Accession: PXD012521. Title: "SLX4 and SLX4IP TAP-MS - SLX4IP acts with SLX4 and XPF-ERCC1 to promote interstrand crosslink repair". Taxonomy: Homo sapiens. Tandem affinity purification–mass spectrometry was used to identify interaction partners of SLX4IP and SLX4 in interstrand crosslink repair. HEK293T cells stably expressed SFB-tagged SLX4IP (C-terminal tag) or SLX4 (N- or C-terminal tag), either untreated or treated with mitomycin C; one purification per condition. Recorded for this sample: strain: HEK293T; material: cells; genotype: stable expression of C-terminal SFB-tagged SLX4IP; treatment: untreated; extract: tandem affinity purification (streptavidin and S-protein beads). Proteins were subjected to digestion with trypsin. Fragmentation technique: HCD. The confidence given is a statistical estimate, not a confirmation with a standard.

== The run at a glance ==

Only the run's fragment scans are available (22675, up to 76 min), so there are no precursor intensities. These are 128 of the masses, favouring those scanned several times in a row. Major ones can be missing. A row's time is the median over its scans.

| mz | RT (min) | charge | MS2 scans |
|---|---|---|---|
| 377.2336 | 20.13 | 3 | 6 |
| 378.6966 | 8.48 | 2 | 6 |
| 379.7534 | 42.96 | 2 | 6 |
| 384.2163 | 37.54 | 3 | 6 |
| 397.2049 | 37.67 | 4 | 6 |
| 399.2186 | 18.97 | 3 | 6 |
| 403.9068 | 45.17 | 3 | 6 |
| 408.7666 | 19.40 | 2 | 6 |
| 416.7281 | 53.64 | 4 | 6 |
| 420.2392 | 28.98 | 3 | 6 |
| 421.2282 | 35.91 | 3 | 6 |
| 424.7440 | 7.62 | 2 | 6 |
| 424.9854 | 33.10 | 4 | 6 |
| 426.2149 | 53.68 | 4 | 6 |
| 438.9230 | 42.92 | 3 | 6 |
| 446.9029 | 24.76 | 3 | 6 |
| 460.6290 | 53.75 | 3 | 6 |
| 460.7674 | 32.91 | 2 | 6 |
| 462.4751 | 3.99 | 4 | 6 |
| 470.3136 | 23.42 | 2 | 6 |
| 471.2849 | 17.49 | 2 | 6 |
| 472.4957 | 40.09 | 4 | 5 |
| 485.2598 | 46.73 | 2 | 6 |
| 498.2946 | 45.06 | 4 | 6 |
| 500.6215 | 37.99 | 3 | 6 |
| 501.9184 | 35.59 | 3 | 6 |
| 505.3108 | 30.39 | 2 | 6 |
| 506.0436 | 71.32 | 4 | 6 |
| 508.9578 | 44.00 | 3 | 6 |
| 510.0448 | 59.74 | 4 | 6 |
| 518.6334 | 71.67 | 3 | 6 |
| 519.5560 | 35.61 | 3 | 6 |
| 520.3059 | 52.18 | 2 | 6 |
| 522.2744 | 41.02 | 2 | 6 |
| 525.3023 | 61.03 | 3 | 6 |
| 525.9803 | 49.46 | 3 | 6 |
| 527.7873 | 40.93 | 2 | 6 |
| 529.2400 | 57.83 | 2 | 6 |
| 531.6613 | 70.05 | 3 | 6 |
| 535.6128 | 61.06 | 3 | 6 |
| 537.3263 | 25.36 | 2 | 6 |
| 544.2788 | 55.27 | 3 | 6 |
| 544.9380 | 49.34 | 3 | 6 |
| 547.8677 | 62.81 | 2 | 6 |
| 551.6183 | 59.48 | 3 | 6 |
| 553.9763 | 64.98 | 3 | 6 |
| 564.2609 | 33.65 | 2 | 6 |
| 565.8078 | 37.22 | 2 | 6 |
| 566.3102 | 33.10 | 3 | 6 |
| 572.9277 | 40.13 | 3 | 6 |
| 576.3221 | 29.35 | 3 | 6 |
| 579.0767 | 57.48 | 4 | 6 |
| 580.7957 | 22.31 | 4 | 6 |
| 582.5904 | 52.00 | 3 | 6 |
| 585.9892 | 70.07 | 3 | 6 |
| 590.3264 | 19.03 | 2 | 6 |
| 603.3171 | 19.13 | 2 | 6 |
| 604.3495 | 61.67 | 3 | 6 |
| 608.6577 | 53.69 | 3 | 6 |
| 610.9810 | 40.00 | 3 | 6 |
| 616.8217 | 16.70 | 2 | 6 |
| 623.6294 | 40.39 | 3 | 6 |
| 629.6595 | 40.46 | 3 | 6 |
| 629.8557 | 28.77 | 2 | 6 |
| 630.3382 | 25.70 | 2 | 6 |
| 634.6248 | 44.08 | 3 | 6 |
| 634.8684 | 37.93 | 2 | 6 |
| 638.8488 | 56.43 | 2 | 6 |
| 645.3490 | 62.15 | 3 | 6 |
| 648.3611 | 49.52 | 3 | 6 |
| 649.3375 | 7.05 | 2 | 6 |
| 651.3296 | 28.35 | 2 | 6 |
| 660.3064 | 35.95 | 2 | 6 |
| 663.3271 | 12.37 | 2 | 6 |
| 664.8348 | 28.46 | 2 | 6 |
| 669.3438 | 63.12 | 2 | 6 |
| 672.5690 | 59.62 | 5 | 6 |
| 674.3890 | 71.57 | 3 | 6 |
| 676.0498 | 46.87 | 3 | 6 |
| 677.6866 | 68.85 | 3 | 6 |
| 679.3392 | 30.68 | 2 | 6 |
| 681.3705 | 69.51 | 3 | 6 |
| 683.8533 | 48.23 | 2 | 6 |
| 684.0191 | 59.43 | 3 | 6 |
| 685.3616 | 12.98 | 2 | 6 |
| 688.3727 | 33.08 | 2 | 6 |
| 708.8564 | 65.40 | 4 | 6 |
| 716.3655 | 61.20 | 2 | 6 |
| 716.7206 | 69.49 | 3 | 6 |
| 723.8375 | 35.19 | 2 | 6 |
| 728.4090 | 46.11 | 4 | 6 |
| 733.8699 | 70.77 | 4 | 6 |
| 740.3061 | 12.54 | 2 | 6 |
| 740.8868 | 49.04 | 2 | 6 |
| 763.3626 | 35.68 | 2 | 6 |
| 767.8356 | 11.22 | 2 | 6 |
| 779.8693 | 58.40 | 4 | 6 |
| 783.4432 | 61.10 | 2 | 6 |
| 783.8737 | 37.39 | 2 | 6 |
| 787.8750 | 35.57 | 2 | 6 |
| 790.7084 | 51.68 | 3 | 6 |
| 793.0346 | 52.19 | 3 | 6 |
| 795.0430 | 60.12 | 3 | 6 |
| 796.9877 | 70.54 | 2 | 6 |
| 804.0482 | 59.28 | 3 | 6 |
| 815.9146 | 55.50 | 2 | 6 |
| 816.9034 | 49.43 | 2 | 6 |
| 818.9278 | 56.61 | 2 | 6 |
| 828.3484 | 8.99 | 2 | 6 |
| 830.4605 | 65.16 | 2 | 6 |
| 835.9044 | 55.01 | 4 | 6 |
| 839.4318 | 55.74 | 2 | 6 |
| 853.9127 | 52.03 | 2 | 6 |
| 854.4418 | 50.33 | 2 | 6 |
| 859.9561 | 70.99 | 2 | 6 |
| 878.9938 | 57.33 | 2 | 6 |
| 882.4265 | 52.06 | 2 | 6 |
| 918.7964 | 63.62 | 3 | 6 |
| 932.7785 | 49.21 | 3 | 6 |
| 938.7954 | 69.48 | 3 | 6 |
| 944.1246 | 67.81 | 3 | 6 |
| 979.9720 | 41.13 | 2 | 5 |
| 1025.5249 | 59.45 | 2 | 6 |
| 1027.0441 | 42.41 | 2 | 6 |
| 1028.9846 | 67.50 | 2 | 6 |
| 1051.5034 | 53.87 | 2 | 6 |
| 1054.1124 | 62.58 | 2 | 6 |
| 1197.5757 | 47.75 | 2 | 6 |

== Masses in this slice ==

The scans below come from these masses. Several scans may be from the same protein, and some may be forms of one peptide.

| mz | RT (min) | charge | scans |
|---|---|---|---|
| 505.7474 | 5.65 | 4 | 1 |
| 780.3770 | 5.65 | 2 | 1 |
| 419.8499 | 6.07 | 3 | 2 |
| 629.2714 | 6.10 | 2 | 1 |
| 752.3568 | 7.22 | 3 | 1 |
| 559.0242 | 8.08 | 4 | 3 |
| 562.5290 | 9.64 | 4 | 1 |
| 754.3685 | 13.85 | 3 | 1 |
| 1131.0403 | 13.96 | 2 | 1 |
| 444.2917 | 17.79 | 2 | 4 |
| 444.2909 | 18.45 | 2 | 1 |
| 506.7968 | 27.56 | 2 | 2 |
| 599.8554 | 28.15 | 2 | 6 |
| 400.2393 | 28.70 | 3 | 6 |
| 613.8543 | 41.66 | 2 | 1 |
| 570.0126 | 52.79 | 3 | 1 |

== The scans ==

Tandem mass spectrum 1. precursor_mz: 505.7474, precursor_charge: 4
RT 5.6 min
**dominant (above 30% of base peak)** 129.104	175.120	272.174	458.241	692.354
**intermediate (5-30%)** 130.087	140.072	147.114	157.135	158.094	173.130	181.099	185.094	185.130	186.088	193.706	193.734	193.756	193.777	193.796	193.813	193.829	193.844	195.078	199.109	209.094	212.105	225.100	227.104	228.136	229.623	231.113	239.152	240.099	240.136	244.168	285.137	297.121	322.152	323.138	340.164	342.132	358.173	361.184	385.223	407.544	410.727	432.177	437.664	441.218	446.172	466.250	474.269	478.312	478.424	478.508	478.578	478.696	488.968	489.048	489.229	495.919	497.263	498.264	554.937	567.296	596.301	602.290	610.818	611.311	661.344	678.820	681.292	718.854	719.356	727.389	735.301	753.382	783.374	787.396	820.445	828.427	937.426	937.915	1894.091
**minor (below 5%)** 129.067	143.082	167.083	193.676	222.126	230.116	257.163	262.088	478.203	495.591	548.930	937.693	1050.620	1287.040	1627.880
Leading candidate: QTQPEDTSGQQKPHPGER
Match confidence: 99%
From: Protein SLX4IP (SLX4IP, Q5VYV7)
Identified fragments: 158.09 = y1-NH3+; 175.12 = y1+; 181.10 = y3++; 212.11 = b2-H2O+; 229.62 = y4++; 230.12 = b2+; 340.16 = b3-H2O+; 342.13 = int. PED; 358.17 = b3+; 361.18 = y3+; 385.22 = int. QQK; 407.54 = y11+++; 410.73 = y7++; 441.22 = y4-NH3+; 458.24 = y4+; 466.25 = y8-NH3++; 554.94 = y15+++; 567.30 = y10++; 602.29 = y11-NH3++; 610.82 = y11++; 661.34 = y12++; 681.29 = b6-H2O+; 692.35 = y6+; 718.85 = y13++; 783.37 = y14++; 820.45 = y7+

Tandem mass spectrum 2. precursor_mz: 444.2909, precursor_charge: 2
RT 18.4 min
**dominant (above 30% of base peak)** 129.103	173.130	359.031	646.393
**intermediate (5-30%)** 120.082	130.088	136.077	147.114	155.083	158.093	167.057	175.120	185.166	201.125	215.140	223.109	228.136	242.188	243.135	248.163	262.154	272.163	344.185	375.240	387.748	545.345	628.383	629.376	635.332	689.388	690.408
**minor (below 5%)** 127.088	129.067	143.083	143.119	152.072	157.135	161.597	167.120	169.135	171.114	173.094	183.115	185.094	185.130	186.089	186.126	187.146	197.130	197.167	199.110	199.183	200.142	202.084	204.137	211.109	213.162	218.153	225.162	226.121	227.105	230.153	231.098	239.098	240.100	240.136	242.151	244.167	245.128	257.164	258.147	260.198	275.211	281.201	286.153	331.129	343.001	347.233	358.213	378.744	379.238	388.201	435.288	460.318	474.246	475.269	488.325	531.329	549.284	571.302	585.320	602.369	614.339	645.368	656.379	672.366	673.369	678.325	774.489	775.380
Leading candidate: LKTGLLSR
Match confidence: 99%
From: Protein SLX4IP (SLX4IP, Q5VYV7)
Identified fragments: 158.09 = y1-NH3+; 175.12 = y1+; 225.16 = b2-NH3+; 242.19 = b2+; 245.13 = y2-NH3+; 262.15 = y2+; 272.16 = int. TGL; 358.21 = y3-NH3+; 375.24 = y3+; 378.74 = y7-H2O++; 379.24 = y7-NH3++; 387.75 = y7++; 435.29 = prec-H2O++; 488.33 = y4+; 545.35 = y5+; 628.38 = y6-H2O+; 646.39 = y6+; 774.49 = y7+

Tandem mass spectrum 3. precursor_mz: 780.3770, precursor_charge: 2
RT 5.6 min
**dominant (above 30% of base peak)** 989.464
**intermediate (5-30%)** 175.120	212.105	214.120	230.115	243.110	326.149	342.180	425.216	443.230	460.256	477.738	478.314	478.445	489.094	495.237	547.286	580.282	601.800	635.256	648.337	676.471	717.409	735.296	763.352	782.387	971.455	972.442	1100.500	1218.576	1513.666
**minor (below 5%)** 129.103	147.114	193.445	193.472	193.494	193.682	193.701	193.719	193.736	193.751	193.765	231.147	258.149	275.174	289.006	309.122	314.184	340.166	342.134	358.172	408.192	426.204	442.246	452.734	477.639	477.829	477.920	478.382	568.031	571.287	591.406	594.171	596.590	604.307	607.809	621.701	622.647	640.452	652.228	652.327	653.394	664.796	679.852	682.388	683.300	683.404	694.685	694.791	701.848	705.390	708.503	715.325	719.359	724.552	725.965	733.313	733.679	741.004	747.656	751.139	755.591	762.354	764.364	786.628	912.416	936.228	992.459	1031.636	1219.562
Leading candidate: VNQTQPEDTSGQQK
Match confidence: 99%
From: Protein SLX4IP (SLX4IP, Q5VYV7)
Identified fragments: 129.10 = y1-H2O+; 147.11 = y1+; 212.11 = int. QT-H2O; 214.12 = b2+; 230.12 = int. QT; 243.11 = int. NQ; 258.15 = y2-NH3+; 275.17 = y2+; 314.18 = a3+; 340.17 = int. QTQ-H2O; 342.13 = int. PED; 342.18 = b3+; 358.17 = int. QTQ; 425.22 = b4-H2O+; 426.20 = b4-NH3+; 442.25 = y4-H2O+; 443.23 = b4+; 460.26 = y4+; 495.24 = y9++; 547.29 = y5+; 571.29 = b5+; 648.34 = y6+; 912.42 = b8+; 971.46 = y9-H2O+; 972.44 = y9-NH3+; 989.46 = y9+; 1100.50 = b10+; 1218.58 = y11+

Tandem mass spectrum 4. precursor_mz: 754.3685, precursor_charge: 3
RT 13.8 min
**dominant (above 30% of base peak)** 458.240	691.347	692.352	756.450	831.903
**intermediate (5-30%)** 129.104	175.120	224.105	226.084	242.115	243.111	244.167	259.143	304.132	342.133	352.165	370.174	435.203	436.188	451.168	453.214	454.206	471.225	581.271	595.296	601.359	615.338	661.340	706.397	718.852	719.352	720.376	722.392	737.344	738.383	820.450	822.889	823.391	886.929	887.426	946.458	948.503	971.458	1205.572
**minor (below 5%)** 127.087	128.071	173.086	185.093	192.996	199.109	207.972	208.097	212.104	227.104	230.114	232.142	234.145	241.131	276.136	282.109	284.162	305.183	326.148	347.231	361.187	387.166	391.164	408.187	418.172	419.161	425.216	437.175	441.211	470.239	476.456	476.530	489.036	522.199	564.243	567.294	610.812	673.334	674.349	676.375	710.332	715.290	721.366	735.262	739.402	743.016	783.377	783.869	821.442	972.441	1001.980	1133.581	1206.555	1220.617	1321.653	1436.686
Compared with scan 1, this peptide measures about 241.12 Da heavier. Shared peaks include that scan's y4+, y6+, y7+, y10++, y11++, y12++, y13++ and y14++.
Leading candidate: [Formyl]-VNQTQPEDTSGQQKPHPGER
Match confidence: 90%
From: Protein SLX4IP (SLX4IP, Q5VYV7)
Identified fragments: 128.07 = b1+; 175.12 = y1+; 199.11 = int. PE-CO; 212.10 = int. QT-H2O; 224.11 = b2-H2O+; 227.10 = int. PE; 230.11 = int. QT; 242.12 = b2+; 243.11 = int. NQ; 342.13 = int. PED; 352.17 = b3-H2O+; 361.19 = y3+; 370.17 = b3+; 441.21 = y4-NH3+; 453.21 = b4-H2O+; 458.24 = y4+; 471.23 = b4+; 567.29 = y10++; 581.27 = b5-H2O+; 595.30 = y5+; 610.81 = y11++; 661.34 = y12++; 674.35 = y6-H2O+; 692.35 = y6+; 710.33 = y13-NH3++; 718.85 = y13++; 719.35 = y13++ isotope; 783.38 = y14++; 820.45 = y7+; 822.89 = y15-H2O++; 823.39 = y15-NH3++; 831.90 = y15++; 886.93 = y16-H2O++; 887.43 = y16-NH3++; 946.46 = y17++; 948.50 = y8+; 1001.98 = y18-NH3++; 1133.58 = y10+; 1220.62 = y11+; 1321.65 = y12+; 1436.69 = y13+

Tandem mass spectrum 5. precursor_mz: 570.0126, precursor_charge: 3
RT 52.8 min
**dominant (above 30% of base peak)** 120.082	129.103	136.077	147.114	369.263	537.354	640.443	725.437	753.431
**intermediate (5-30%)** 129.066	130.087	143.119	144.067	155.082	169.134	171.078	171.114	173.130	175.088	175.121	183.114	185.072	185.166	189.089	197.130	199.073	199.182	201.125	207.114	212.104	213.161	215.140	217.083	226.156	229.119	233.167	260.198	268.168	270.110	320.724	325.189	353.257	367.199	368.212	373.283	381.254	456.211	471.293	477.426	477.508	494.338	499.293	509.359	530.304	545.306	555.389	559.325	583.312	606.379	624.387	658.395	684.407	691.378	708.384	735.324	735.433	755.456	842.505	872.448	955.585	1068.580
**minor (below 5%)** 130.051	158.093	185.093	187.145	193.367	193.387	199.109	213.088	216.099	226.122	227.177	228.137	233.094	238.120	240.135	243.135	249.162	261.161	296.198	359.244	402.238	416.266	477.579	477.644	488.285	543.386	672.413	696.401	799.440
Leading candidate: RVLPASELSDPGLLLK
Match confidence: 99%
From: Protein SLX4IP (SLX4IP, Q5VYV7)
Identified fragments: 129.10 = y1-H2O+; 130.09 = y1-NH3+; 147.11 = y1+; 187.15 = y3++; 260.20 = y2+; 268.17 = int. PGL; 270.11 = int. DPG; 320.72 = y6++; 368.21 = b7-H2O++; 369.26 = b3+; 373.28 = y3+; 381.25 = int. VLPA; 494.34 = int. PGLLL; 509.36 = a5+; 537.35 = b5+; 543.39 = y5+; 583.31 = b11++; 606.38 = b6-H2O+; 624.39 = b6+; 640.44 = y6+; 725.44 = a7+; 753.43 = b7+; 842.51 = y8+; 955.59 = y9+; 1068.58 = b10+

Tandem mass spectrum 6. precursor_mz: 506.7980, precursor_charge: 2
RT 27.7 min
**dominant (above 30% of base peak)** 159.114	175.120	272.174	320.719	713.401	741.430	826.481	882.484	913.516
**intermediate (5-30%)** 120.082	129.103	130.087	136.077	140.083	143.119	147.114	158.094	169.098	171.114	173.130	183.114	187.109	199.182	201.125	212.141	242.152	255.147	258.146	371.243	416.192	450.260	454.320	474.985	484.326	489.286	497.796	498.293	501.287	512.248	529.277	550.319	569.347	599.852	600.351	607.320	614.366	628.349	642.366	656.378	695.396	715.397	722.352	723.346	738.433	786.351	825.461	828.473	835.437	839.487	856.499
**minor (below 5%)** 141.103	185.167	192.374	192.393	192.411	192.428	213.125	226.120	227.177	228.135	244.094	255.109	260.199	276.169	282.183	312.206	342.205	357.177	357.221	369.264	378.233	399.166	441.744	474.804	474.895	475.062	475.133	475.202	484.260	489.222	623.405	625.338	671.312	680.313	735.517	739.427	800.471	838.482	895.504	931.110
Leading candidate: LGSDRLVPR
Match confidence: 90%
From: Protein SLX4IP (SLX4IP, Q5VYV7)
Identified fragments: 143.12 = a2+; 158.09 = y1-NH3+; 171.11 = b2+; 175.12 = y1+; 255.15 = y2-NH3+; 258.15 = b3+; 272.17 = y2+; 312.21 = y5-NH3++; 320.72 = y5++; 369.26 = int. RLV; 371.24 = y3+; 378.23 = y6++; 416.19 = int. GSDR; 441.74 = y8-NH3++; 450.26 = y8++; 484.33 = y4+; 497.80 = prec-H2O++; 498.29 = prec-NH3++; 512.25 = b5-NH3+; 529.28 = b5+; 614.37 = a6+; 623.41 = y5-NH3+; 625.34 = b6-NH3+; 642.37 = b6+; 738.43 = y6-NH3+; 741.43 = b7+; 825.46 = y7-NH3+; 838.48 = b8+; 882.48 = y8-NH3+

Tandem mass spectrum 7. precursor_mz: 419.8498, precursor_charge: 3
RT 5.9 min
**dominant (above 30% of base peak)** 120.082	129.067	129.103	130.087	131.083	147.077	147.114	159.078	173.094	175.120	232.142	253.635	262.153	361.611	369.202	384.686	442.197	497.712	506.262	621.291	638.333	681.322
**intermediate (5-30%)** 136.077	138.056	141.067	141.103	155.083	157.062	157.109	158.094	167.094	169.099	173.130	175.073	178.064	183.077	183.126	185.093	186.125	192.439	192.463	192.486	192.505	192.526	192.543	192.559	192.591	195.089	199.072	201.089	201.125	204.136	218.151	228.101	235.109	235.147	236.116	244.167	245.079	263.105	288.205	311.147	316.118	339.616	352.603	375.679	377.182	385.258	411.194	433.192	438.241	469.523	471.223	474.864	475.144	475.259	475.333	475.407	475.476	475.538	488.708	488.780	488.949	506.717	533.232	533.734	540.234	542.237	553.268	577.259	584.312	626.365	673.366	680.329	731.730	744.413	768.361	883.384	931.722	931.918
Leading candidate: SSAEDFDHHGR
Match confidence: 99%
From: Protein SLX4IP (SLX4IP, Q5VYV7)
Identified fragments: 120.08 = imm F; 131.08 = int. SA-CO; 141.07 = int. SA-H2O; 147.08 = a2+; 157.06 = b2-H2O+; 157.11 = y1-H2O+; 158.09 = y1-NH3+; 159.08 = int. SA; 167.09 = int. HG-CO; 173.09 = int. AE-CO; 175.07 = b2+; 175.12 = y1+; 183.08 = int. AE-H2O; 195.09 = int. HG; 201.09 = int. AE; 228.10 = b3-H2O+; 232.14 = y2+; 235.11 = int. DF-CO; 245.08 = int. ED; 253.64 = y4++; 263.11 = int. DF; 311.15 = y5++; 316.12 = int. AED; 369.20 = y3+; 375.68 = y6-H2O++; 384.69 = y6++; 433.19 = y7-H2O++; 442.20 = y7++; 497.71 = y8-H2O++; 506.26 = y4+; 506.72 = y8++; 533.23 = y9-H2O++; 533.73 = y9-H2O++ isotope; 542.24 = y9++; 621.29 = y5+; 768.36 = y6+; 883.38 = y7+

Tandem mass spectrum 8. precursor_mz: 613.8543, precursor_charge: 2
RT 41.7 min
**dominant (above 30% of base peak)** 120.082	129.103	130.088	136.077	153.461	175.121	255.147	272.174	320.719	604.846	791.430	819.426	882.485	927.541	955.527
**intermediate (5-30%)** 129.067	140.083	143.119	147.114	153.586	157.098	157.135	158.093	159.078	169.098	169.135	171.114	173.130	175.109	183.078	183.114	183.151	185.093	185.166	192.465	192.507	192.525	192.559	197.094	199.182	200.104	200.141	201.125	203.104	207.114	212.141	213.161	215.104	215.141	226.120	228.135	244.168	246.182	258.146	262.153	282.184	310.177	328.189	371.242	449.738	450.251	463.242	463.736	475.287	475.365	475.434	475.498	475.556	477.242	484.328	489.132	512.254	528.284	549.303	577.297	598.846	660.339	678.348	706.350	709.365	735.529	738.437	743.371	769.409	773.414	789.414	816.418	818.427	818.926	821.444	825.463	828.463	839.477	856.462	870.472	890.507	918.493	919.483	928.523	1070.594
Compared with scan 6, the neutral mass is about 214.11 Da heavier. Shared peaks include scan 6's y1+, y2+, y3+, y4+ and y5++. Shifted by that mass: scan 6's b6+ to 856.46 (b8+ here), b7+ to 955.53 (b9+ here).
Leading candidate: [Formyl]-VSLGSDRLVPR
Match confidence: 65%
Other contenders: VS[Formyl]LGSDRLVPR, 20%
From: Protein SLX4IP (SLX4IP, Q5VYV7)
Identified fragments (first sequence): 158.09 = y1-NH3+; 175.12 = y1+; 197.09 = b2-H2O+; 215.10 = b2+; 255.15 = y2-NH3+; 258.15 = int. SLG; 272.17 = y2+; 310.18 = b3-H2O+; 320.72 = y5++; 328.19 = b3+; 371.24 = y3+; 484.33 = y4+; 604.85 = prec-H2O++; 738.44 = y6-NH3+; 743.37 = b7+; 825.46 = y7-NH3+; 828.46 = a8+; 856.46 = b8+; 882.49 = y8-NH3+; 955.53 = b9+

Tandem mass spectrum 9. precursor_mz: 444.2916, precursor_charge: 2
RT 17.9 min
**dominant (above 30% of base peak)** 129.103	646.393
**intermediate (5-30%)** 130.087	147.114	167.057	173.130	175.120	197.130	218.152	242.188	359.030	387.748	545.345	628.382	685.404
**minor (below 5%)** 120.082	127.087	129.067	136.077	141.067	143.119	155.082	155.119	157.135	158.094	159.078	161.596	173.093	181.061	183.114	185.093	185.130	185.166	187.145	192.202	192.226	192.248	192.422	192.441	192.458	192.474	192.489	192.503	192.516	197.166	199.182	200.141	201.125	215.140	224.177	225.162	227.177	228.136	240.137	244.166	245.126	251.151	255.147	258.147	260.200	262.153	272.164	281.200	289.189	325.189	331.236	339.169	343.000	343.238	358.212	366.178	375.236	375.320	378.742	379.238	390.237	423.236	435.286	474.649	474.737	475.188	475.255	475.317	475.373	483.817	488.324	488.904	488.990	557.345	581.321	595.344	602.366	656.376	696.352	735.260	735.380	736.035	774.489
The same precursor as scan 2. Recurring here: scan 2's y1+, y2+, y3+, y4+, y5+, y6+, y7+ and y7++.
Leading candidate: LKTGLLSR
Match confidence: 99%
From: Protein SLX4IP (SLX4IP, Q5VYV7)
Identified fragments: 158.09 = y1-NH3+; 175.12 = y1+; 224.18 = b2-H2O+; 225.16 = b2-NH3+; 242.19 = b2+; 245.13 = y2-NH3+; 262.15 = y2+; 272.16 = int. TGL; 343.24 = b3+; 358.21 = y3-NH3+; 375.24 = y3+; 378.74 = y7-H2O++; 379.24 = y7-NH3++; 387.75 = y7++; 435.29 = prec-H2O++; 488.32 = y4+; 545.35 = y5+; 628.38 = y6-H2O+; 646.39 = y6+; 774.49 = y7+

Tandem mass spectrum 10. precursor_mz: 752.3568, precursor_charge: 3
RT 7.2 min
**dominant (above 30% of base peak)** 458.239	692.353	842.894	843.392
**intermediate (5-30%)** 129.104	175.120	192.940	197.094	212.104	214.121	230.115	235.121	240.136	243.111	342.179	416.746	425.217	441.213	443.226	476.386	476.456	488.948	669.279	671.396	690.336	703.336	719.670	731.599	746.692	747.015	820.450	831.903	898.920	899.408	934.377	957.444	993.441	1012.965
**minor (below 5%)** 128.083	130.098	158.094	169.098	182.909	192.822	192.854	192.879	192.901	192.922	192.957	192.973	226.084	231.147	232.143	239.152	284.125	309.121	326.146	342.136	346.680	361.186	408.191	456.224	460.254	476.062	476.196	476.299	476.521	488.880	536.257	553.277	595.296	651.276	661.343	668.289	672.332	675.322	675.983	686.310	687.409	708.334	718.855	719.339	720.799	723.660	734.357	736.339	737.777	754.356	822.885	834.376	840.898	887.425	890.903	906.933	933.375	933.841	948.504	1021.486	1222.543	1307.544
Compared with scan 4, the neutral mass is about 6.04 Da lighter. Shared peaks include that scan's y3+, y4+, y5+, y6+, y7+, y8+, y12++ and y13++.
Leading candidate: VNQTQPEDTSGQQKPHPGER with a sodium ion in place of a proton (+21.982 Da); the site is not settled
Match confidence: 90%
From: Protein SLX4IP (SLX4IP, Q5VYV7)
Identified fragments: 158.09 = y1-NH3+; 175.12 = y1+; 197.09 = b2-NH3+; 212.10 = int. QT-H2O; 214.12 = b2+; 230.12 = int. QT; 235.12 = int. PH; 243.11 = int. NQ; 284.13 = int. PGE; 342.18 = b3+; 346.68 = y6++; 361.19 = y3+; 425.22 = b4-H2O+; 441.21 = y4-NH3+; 443.23 = b4+; 458.24 = y4+; 553.28 = b5-H2O+; 595.30 = y5+; 661.34 = y12++; 675.32 = y6-NH3+; 692.35 = y6+; 718.86 = y13++; 719.34 = y19+++; 746.69 = prec-NH3+++; 820.45 = y7+; 834.38 = y15-NH3++; 842.89 = y15++; 843.39 = y15++ isotope; 890.90 = b16-NH3++; 899.41 = b16++; 906.93 = y16++; 948.50 = y8+; 957.44 = y17++; 1012.97 = y18-NH3++; 1021.49 = y18++; 1307.54 = b12+

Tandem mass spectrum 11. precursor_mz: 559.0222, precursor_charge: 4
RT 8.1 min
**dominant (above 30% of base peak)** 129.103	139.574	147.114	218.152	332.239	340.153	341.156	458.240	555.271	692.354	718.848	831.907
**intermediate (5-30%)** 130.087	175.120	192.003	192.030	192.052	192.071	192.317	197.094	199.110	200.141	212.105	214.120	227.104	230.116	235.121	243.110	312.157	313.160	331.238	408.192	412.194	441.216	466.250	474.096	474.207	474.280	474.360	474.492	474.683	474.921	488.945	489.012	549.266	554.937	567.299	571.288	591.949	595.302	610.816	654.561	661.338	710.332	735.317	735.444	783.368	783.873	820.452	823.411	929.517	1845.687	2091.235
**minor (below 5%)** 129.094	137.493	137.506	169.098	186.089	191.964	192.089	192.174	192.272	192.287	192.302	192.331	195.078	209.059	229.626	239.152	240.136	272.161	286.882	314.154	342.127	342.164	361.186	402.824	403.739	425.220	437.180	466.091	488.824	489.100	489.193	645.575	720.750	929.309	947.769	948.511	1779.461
Relative to scan 10, this peptide measures about 21.99 Da lighter. Shared peaks include that scan's y3+, y4+, y5+, y6+, y7+, y8+, y12++ and y13++. Moved by the same mass, divided by the ion's charge: scan 10's y15++ to 831.91.
Leading candidate: VNQTQPEDTSGQQKPHPGER
Match confidence: 90%
From: Protein SLX4IP (SLX4IP, Q5VYV7)
Identified fragments: 175.12 = y1+; 197.09 = b2-NH3+; 214.12 = b2+; 229.63 = y4++; 361.19 = y3+; 425.22 = b4-H2O+; 441.22 = y4-NH3+; 458.24 = y4+; 466.25 = y8-NH3++; 554.94 = y15+++; 555.27 = y15+++ isotope; 567.30 = y10++; 571.29 = b5+; 595.30 = y5+; 610.82 = y11++; 661.34 = y12++; 692.35 = y6+; 710.33 = y13-NH3++; 718.85 = y13++; 783.37 = y14++; 820.45 = y7+; 831.91 = y15++; 948.51 = y8+

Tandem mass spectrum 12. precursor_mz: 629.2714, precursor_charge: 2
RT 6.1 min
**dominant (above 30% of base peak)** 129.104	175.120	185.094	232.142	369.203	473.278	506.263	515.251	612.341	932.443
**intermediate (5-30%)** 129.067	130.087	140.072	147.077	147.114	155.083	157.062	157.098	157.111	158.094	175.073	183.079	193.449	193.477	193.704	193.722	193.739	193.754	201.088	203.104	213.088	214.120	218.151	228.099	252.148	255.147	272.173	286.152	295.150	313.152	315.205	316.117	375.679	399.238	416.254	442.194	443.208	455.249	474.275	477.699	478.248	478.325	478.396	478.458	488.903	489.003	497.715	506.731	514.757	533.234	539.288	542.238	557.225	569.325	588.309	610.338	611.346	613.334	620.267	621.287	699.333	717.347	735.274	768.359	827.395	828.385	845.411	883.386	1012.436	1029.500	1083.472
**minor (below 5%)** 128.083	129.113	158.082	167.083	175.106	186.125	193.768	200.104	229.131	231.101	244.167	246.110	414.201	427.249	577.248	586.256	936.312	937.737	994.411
Same neutral mass as scan 7, in a different charge state and at about the same time. Recurring here: scan 7's y2+, y3+, y4+, y5+, y6+, y7+, y7++ and y9++.
Leading candidate: SSAEDFDHHGR
Match confidence: 99%
From: Protein SLX4IP (SLX4IP, Q5VYV7)
Identified fragments: 147.08 = a2+; 157.06 = b2-H2O+; 157.11 = y1-H2O+; 158.09 = y1-NH3+; 175.07 = b2+; 175.12 = y1+; 228.10 = b3-H2O+; 232.14 = y2+; 246.11 = b3+; 316.12 = int. AED; 369.20 = y3+; 375.68 = y6-H2O++; 442.19 = y7++; 497.72 = y8-H2O++; 506.26 = y4+; 533.23 = y9-H2O++; 542.24 = y9++; 620.27 = prec-H2O++; 621.29 = y5+; 768.36 = y6+; 883.39 = y7+; 994.41 = y8-H2O+; 1012.44 = y8+; 1083.47 = y9+

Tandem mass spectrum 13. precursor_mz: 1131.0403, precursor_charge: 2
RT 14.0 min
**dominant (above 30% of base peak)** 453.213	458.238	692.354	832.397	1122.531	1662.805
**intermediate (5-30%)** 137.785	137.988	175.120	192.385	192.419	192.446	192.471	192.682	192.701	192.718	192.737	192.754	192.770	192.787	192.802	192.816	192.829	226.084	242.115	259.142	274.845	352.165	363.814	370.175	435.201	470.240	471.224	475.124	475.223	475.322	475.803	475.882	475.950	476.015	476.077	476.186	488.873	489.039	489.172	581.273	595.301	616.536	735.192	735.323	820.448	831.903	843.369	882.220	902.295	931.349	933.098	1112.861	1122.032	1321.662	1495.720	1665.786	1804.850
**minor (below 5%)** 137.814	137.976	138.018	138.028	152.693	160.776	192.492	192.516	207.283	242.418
Same neutral mass as scan 4, in a different charge state and at about the same time. Shared peaks include that scan's b4+, y1+, y4+, y5+, y6+, y7+, y12+ and y15++.
Leading candidate: [Formyl]-VNQTQPEDTSGQQKPHPGER
Match confidence: 90%
From: Protein SLX4IP (SLX4IP, Q5VYV7)
Identified fragments: 175.12 = y1+; 242.12 = b2+; 352.17 = b3-H2O+; 370.18 = b3+; 453.21 = b4-H2O+; 458.24 = y4+; 471.22 = b4+; 581.27 = b5-H2O+; 595.30 = y5+; 692.35 = y6+; 820.45 = y7+; 831.90 = y15++; 832.40 = y15++ isotope; 1122.03 = prec-H2O++; 1122.53 = prec-NH3++; 1321.66 = y12+; 1662.81 = y15+

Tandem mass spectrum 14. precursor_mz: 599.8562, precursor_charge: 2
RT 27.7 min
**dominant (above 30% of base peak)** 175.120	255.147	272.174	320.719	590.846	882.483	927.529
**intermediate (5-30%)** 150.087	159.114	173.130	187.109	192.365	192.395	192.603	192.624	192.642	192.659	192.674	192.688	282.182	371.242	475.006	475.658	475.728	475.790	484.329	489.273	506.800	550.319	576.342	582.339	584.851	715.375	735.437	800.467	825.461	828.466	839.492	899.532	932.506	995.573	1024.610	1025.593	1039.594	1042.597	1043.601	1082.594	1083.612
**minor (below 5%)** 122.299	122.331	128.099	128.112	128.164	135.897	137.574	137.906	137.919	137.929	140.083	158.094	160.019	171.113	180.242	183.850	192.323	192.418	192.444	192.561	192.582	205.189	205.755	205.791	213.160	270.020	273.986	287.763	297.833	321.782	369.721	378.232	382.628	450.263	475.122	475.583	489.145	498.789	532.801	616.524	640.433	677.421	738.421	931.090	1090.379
Against scan 6, the neutral mass is about 186.12 Da heavier. The peaks in common include that scan's y1+, y2+, y3+, y4+, y5++, y6++ and y8++. Shifted by that mass: that scan's b6+ to 828.47 (b8+ here), b7+ to 927.53 (b9+ here).
Leading candidate: VSLGSDRLVPR
Match confidence: 99%
From: Protein SLX4IP (SLX4IP, Q5VYV7)
Identified fragments: 158.09 = y1-NH3+; 159.11 = a2+; 171.11 = int. LG; 175.12 = y1+; 187.11 = b2+; 213.16 = int. LV; 255.15 = y2-NH3+; 272.17 = y2+; 282.18 = b3-H2O+; 320.72 = y5++; 369.72 = y6-NH3++; 371.24 = y3+; 378.23 = y6++; 450.26 = y8++; 484.33 = y4+; 506.80 = y9++; 550.32 = y10++; 590.85 = prec-H2O++; 640.43 = y5+; 715.38 = b7+; 800.47 = a8+; 825.46 = y7-NH3+; 828.47 = b8+; 882.48 = y8-NH3+; 899.53 = a9+; 927.53 = b9+; 995.57 = y9-NH3+; 1082.59 = y10-NH3+

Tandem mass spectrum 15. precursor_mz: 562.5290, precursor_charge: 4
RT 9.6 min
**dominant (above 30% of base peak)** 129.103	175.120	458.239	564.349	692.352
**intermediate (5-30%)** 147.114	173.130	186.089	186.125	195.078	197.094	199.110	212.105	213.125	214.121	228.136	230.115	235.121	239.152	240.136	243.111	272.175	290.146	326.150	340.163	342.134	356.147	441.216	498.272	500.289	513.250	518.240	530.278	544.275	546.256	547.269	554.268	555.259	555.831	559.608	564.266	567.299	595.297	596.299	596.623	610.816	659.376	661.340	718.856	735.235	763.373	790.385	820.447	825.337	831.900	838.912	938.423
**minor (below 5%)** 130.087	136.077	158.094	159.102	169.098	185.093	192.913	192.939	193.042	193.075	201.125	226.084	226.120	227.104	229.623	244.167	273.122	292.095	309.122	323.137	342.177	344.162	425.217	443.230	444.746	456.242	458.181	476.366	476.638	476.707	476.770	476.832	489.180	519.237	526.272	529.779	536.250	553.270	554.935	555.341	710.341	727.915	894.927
Against scan 11, the neutral mass is about 14.03 Da heavier. Recurring here: that scan's y4++, y5+, y6+, y7+, y10++, y11++, y12++ and y13++. Moved by the same mass, divided by the ion's charge: that scan's y14++ to 790.39, y15++ to 838.91, y15+++ to 559.61.
Leading candidate: VNQTQPE[Methyl]DTSGQQKPHPGER
Match confidence: 85%
From: Protein SLX4IP (SLX4IP, Q5VYV7)
Identified fragments: 158.09 = y1-NH3+; 175.12 = y1+; 186.13 = a2+; 197.09 = b2-NH3+; 214.12 = b2+; 229.62 = y4++; 273.12 = int. SGQ; 342.18 = b3+; 344.16 = y3-NH3+; 356.15 = int. PE[Methyl]D; 425.22 = b4-H2O+; 441.22 = y4-NH3+; 443.23 = b4+; 458.24 = y4+; 518.24 = int. PHPGE; 529.78 = y9-H2O++; 530.28 = y9-NH3++; 553.27 = b5-H2O+; 554.27 = b5-NH3+; 559.61 = y15+++; 567.30 = y10++; 595.30 = y5+; 610.82 = y11++; 661.34 = y12++; 692.35 = y6+; 710.34 = y13-NH3++; 718.86 = y13++; 790.39 = y14++; 820.45 = y7+; 838.91 = y15++

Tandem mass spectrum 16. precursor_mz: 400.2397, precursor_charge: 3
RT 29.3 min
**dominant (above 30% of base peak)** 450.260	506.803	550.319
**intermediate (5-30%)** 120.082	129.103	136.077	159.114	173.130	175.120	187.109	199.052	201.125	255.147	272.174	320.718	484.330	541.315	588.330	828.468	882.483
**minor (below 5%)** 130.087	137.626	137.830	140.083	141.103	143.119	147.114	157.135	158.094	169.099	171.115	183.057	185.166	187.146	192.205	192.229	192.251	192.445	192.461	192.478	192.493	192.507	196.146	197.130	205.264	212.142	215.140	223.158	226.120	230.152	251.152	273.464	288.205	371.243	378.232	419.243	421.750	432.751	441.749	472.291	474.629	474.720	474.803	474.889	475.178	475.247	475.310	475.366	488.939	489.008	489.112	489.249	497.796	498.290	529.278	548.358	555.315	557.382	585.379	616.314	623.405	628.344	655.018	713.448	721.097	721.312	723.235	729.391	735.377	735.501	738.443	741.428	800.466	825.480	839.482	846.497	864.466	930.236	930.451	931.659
Same neutral mass as scan 14, in a different charge state, but 2 min later. The peaks in common include scan 14's y2+, y3+, y4+, y5++, y6++, y8++, y9++ and y10++.
Leading candidate: VSLGSDRLVPR
Match confidence: 99%
From: Protein SLX4IP (SLX4IP, Q5VYV7)
Identified fragments: 143.12 = int. LG-CO; 158.09 = y1-NH3+; 159.11 = a2+; 169.10 = b2-H2O+; 171.12 = int. LG; 173.13 = int. SL-CO; 175.12 = y1+; 187.11 = b2+; 197.13 = int. VP; 201.13 = int. SL; 255.15 = y2-NH3+; 272.17 = y2+; 320.72 = y5++; 371.24 = y3+; 378.23 = y6++; 421.75 = y7++; 441.75 = y8-NH3++; 450.26 = y8++; 484.33 = y4+; 497.80 = y9-H2O++; 498.29 = y9-NH3++; 506.80 = y9++; 541.32 = y10-H2O++; 550.32 = y10++; 623.41 = y5-NH3+; 800.47 = a8+; 828.47 = b8+; 882.48 = y8-NH3+

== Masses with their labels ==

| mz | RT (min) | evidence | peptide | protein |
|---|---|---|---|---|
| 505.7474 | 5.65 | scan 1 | QTQPEDTSGQQKPHPGER | SLX4IP |
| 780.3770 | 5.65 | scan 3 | VNQTQPEDTSGQQK | SLX4IP |
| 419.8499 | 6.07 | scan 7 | SSAEDFDHHGR | SLX4IP |
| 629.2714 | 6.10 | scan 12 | SSAEDFDHHGR | SLX4IP |
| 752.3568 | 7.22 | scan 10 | VNQTQPEDTSGQQKPHPGER with a sodium ion in place of a proton (+21.982 Da) (unlocalised) | SLX4IP |
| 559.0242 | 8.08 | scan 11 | VNQTQPEDTSGQQKPHPGER | SLX4IP |
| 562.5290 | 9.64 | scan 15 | VNQTQPE[Methyl]DTSGQQKPHPGER | SLX4IP |
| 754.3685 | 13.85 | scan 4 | [Formyl]-VNQTQPEDTSGQQKPHPGER | SLX4IP |
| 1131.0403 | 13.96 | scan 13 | [Formyl]-VNQTQPEDTSGQQKPHPGER | SLX4IP |
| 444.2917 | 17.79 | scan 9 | LKTGLLSR | SLX4IP |
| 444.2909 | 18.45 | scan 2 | LKTGLLSR | SLX4IP |
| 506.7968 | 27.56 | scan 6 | LGSDRLVPR | SLX4IP |
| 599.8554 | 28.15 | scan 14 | VSLGSDRLVPR | SLX4IP |
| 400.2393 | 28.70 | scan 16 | VSLGSDRLVPR | SLX4IP |
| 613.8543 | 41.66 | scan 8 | [Formyl]-VSLGSDRLVPR (site uncertain) | SLX4IP |
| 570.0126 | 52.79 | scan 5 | RVLPASELSDPGLLLK | SLX4IP |

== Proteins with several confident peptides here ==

- Scans 1, 2, 3, 4, 5, 6, 7, 8, 9, 10, 11, 12, 13, 14, 15 and 16: 8 peptides of Protein SLX4IP (SLX4IP, Q5VYV7). These scans cover residues 243-270, 300-321 and 332-347 of its 408 residues.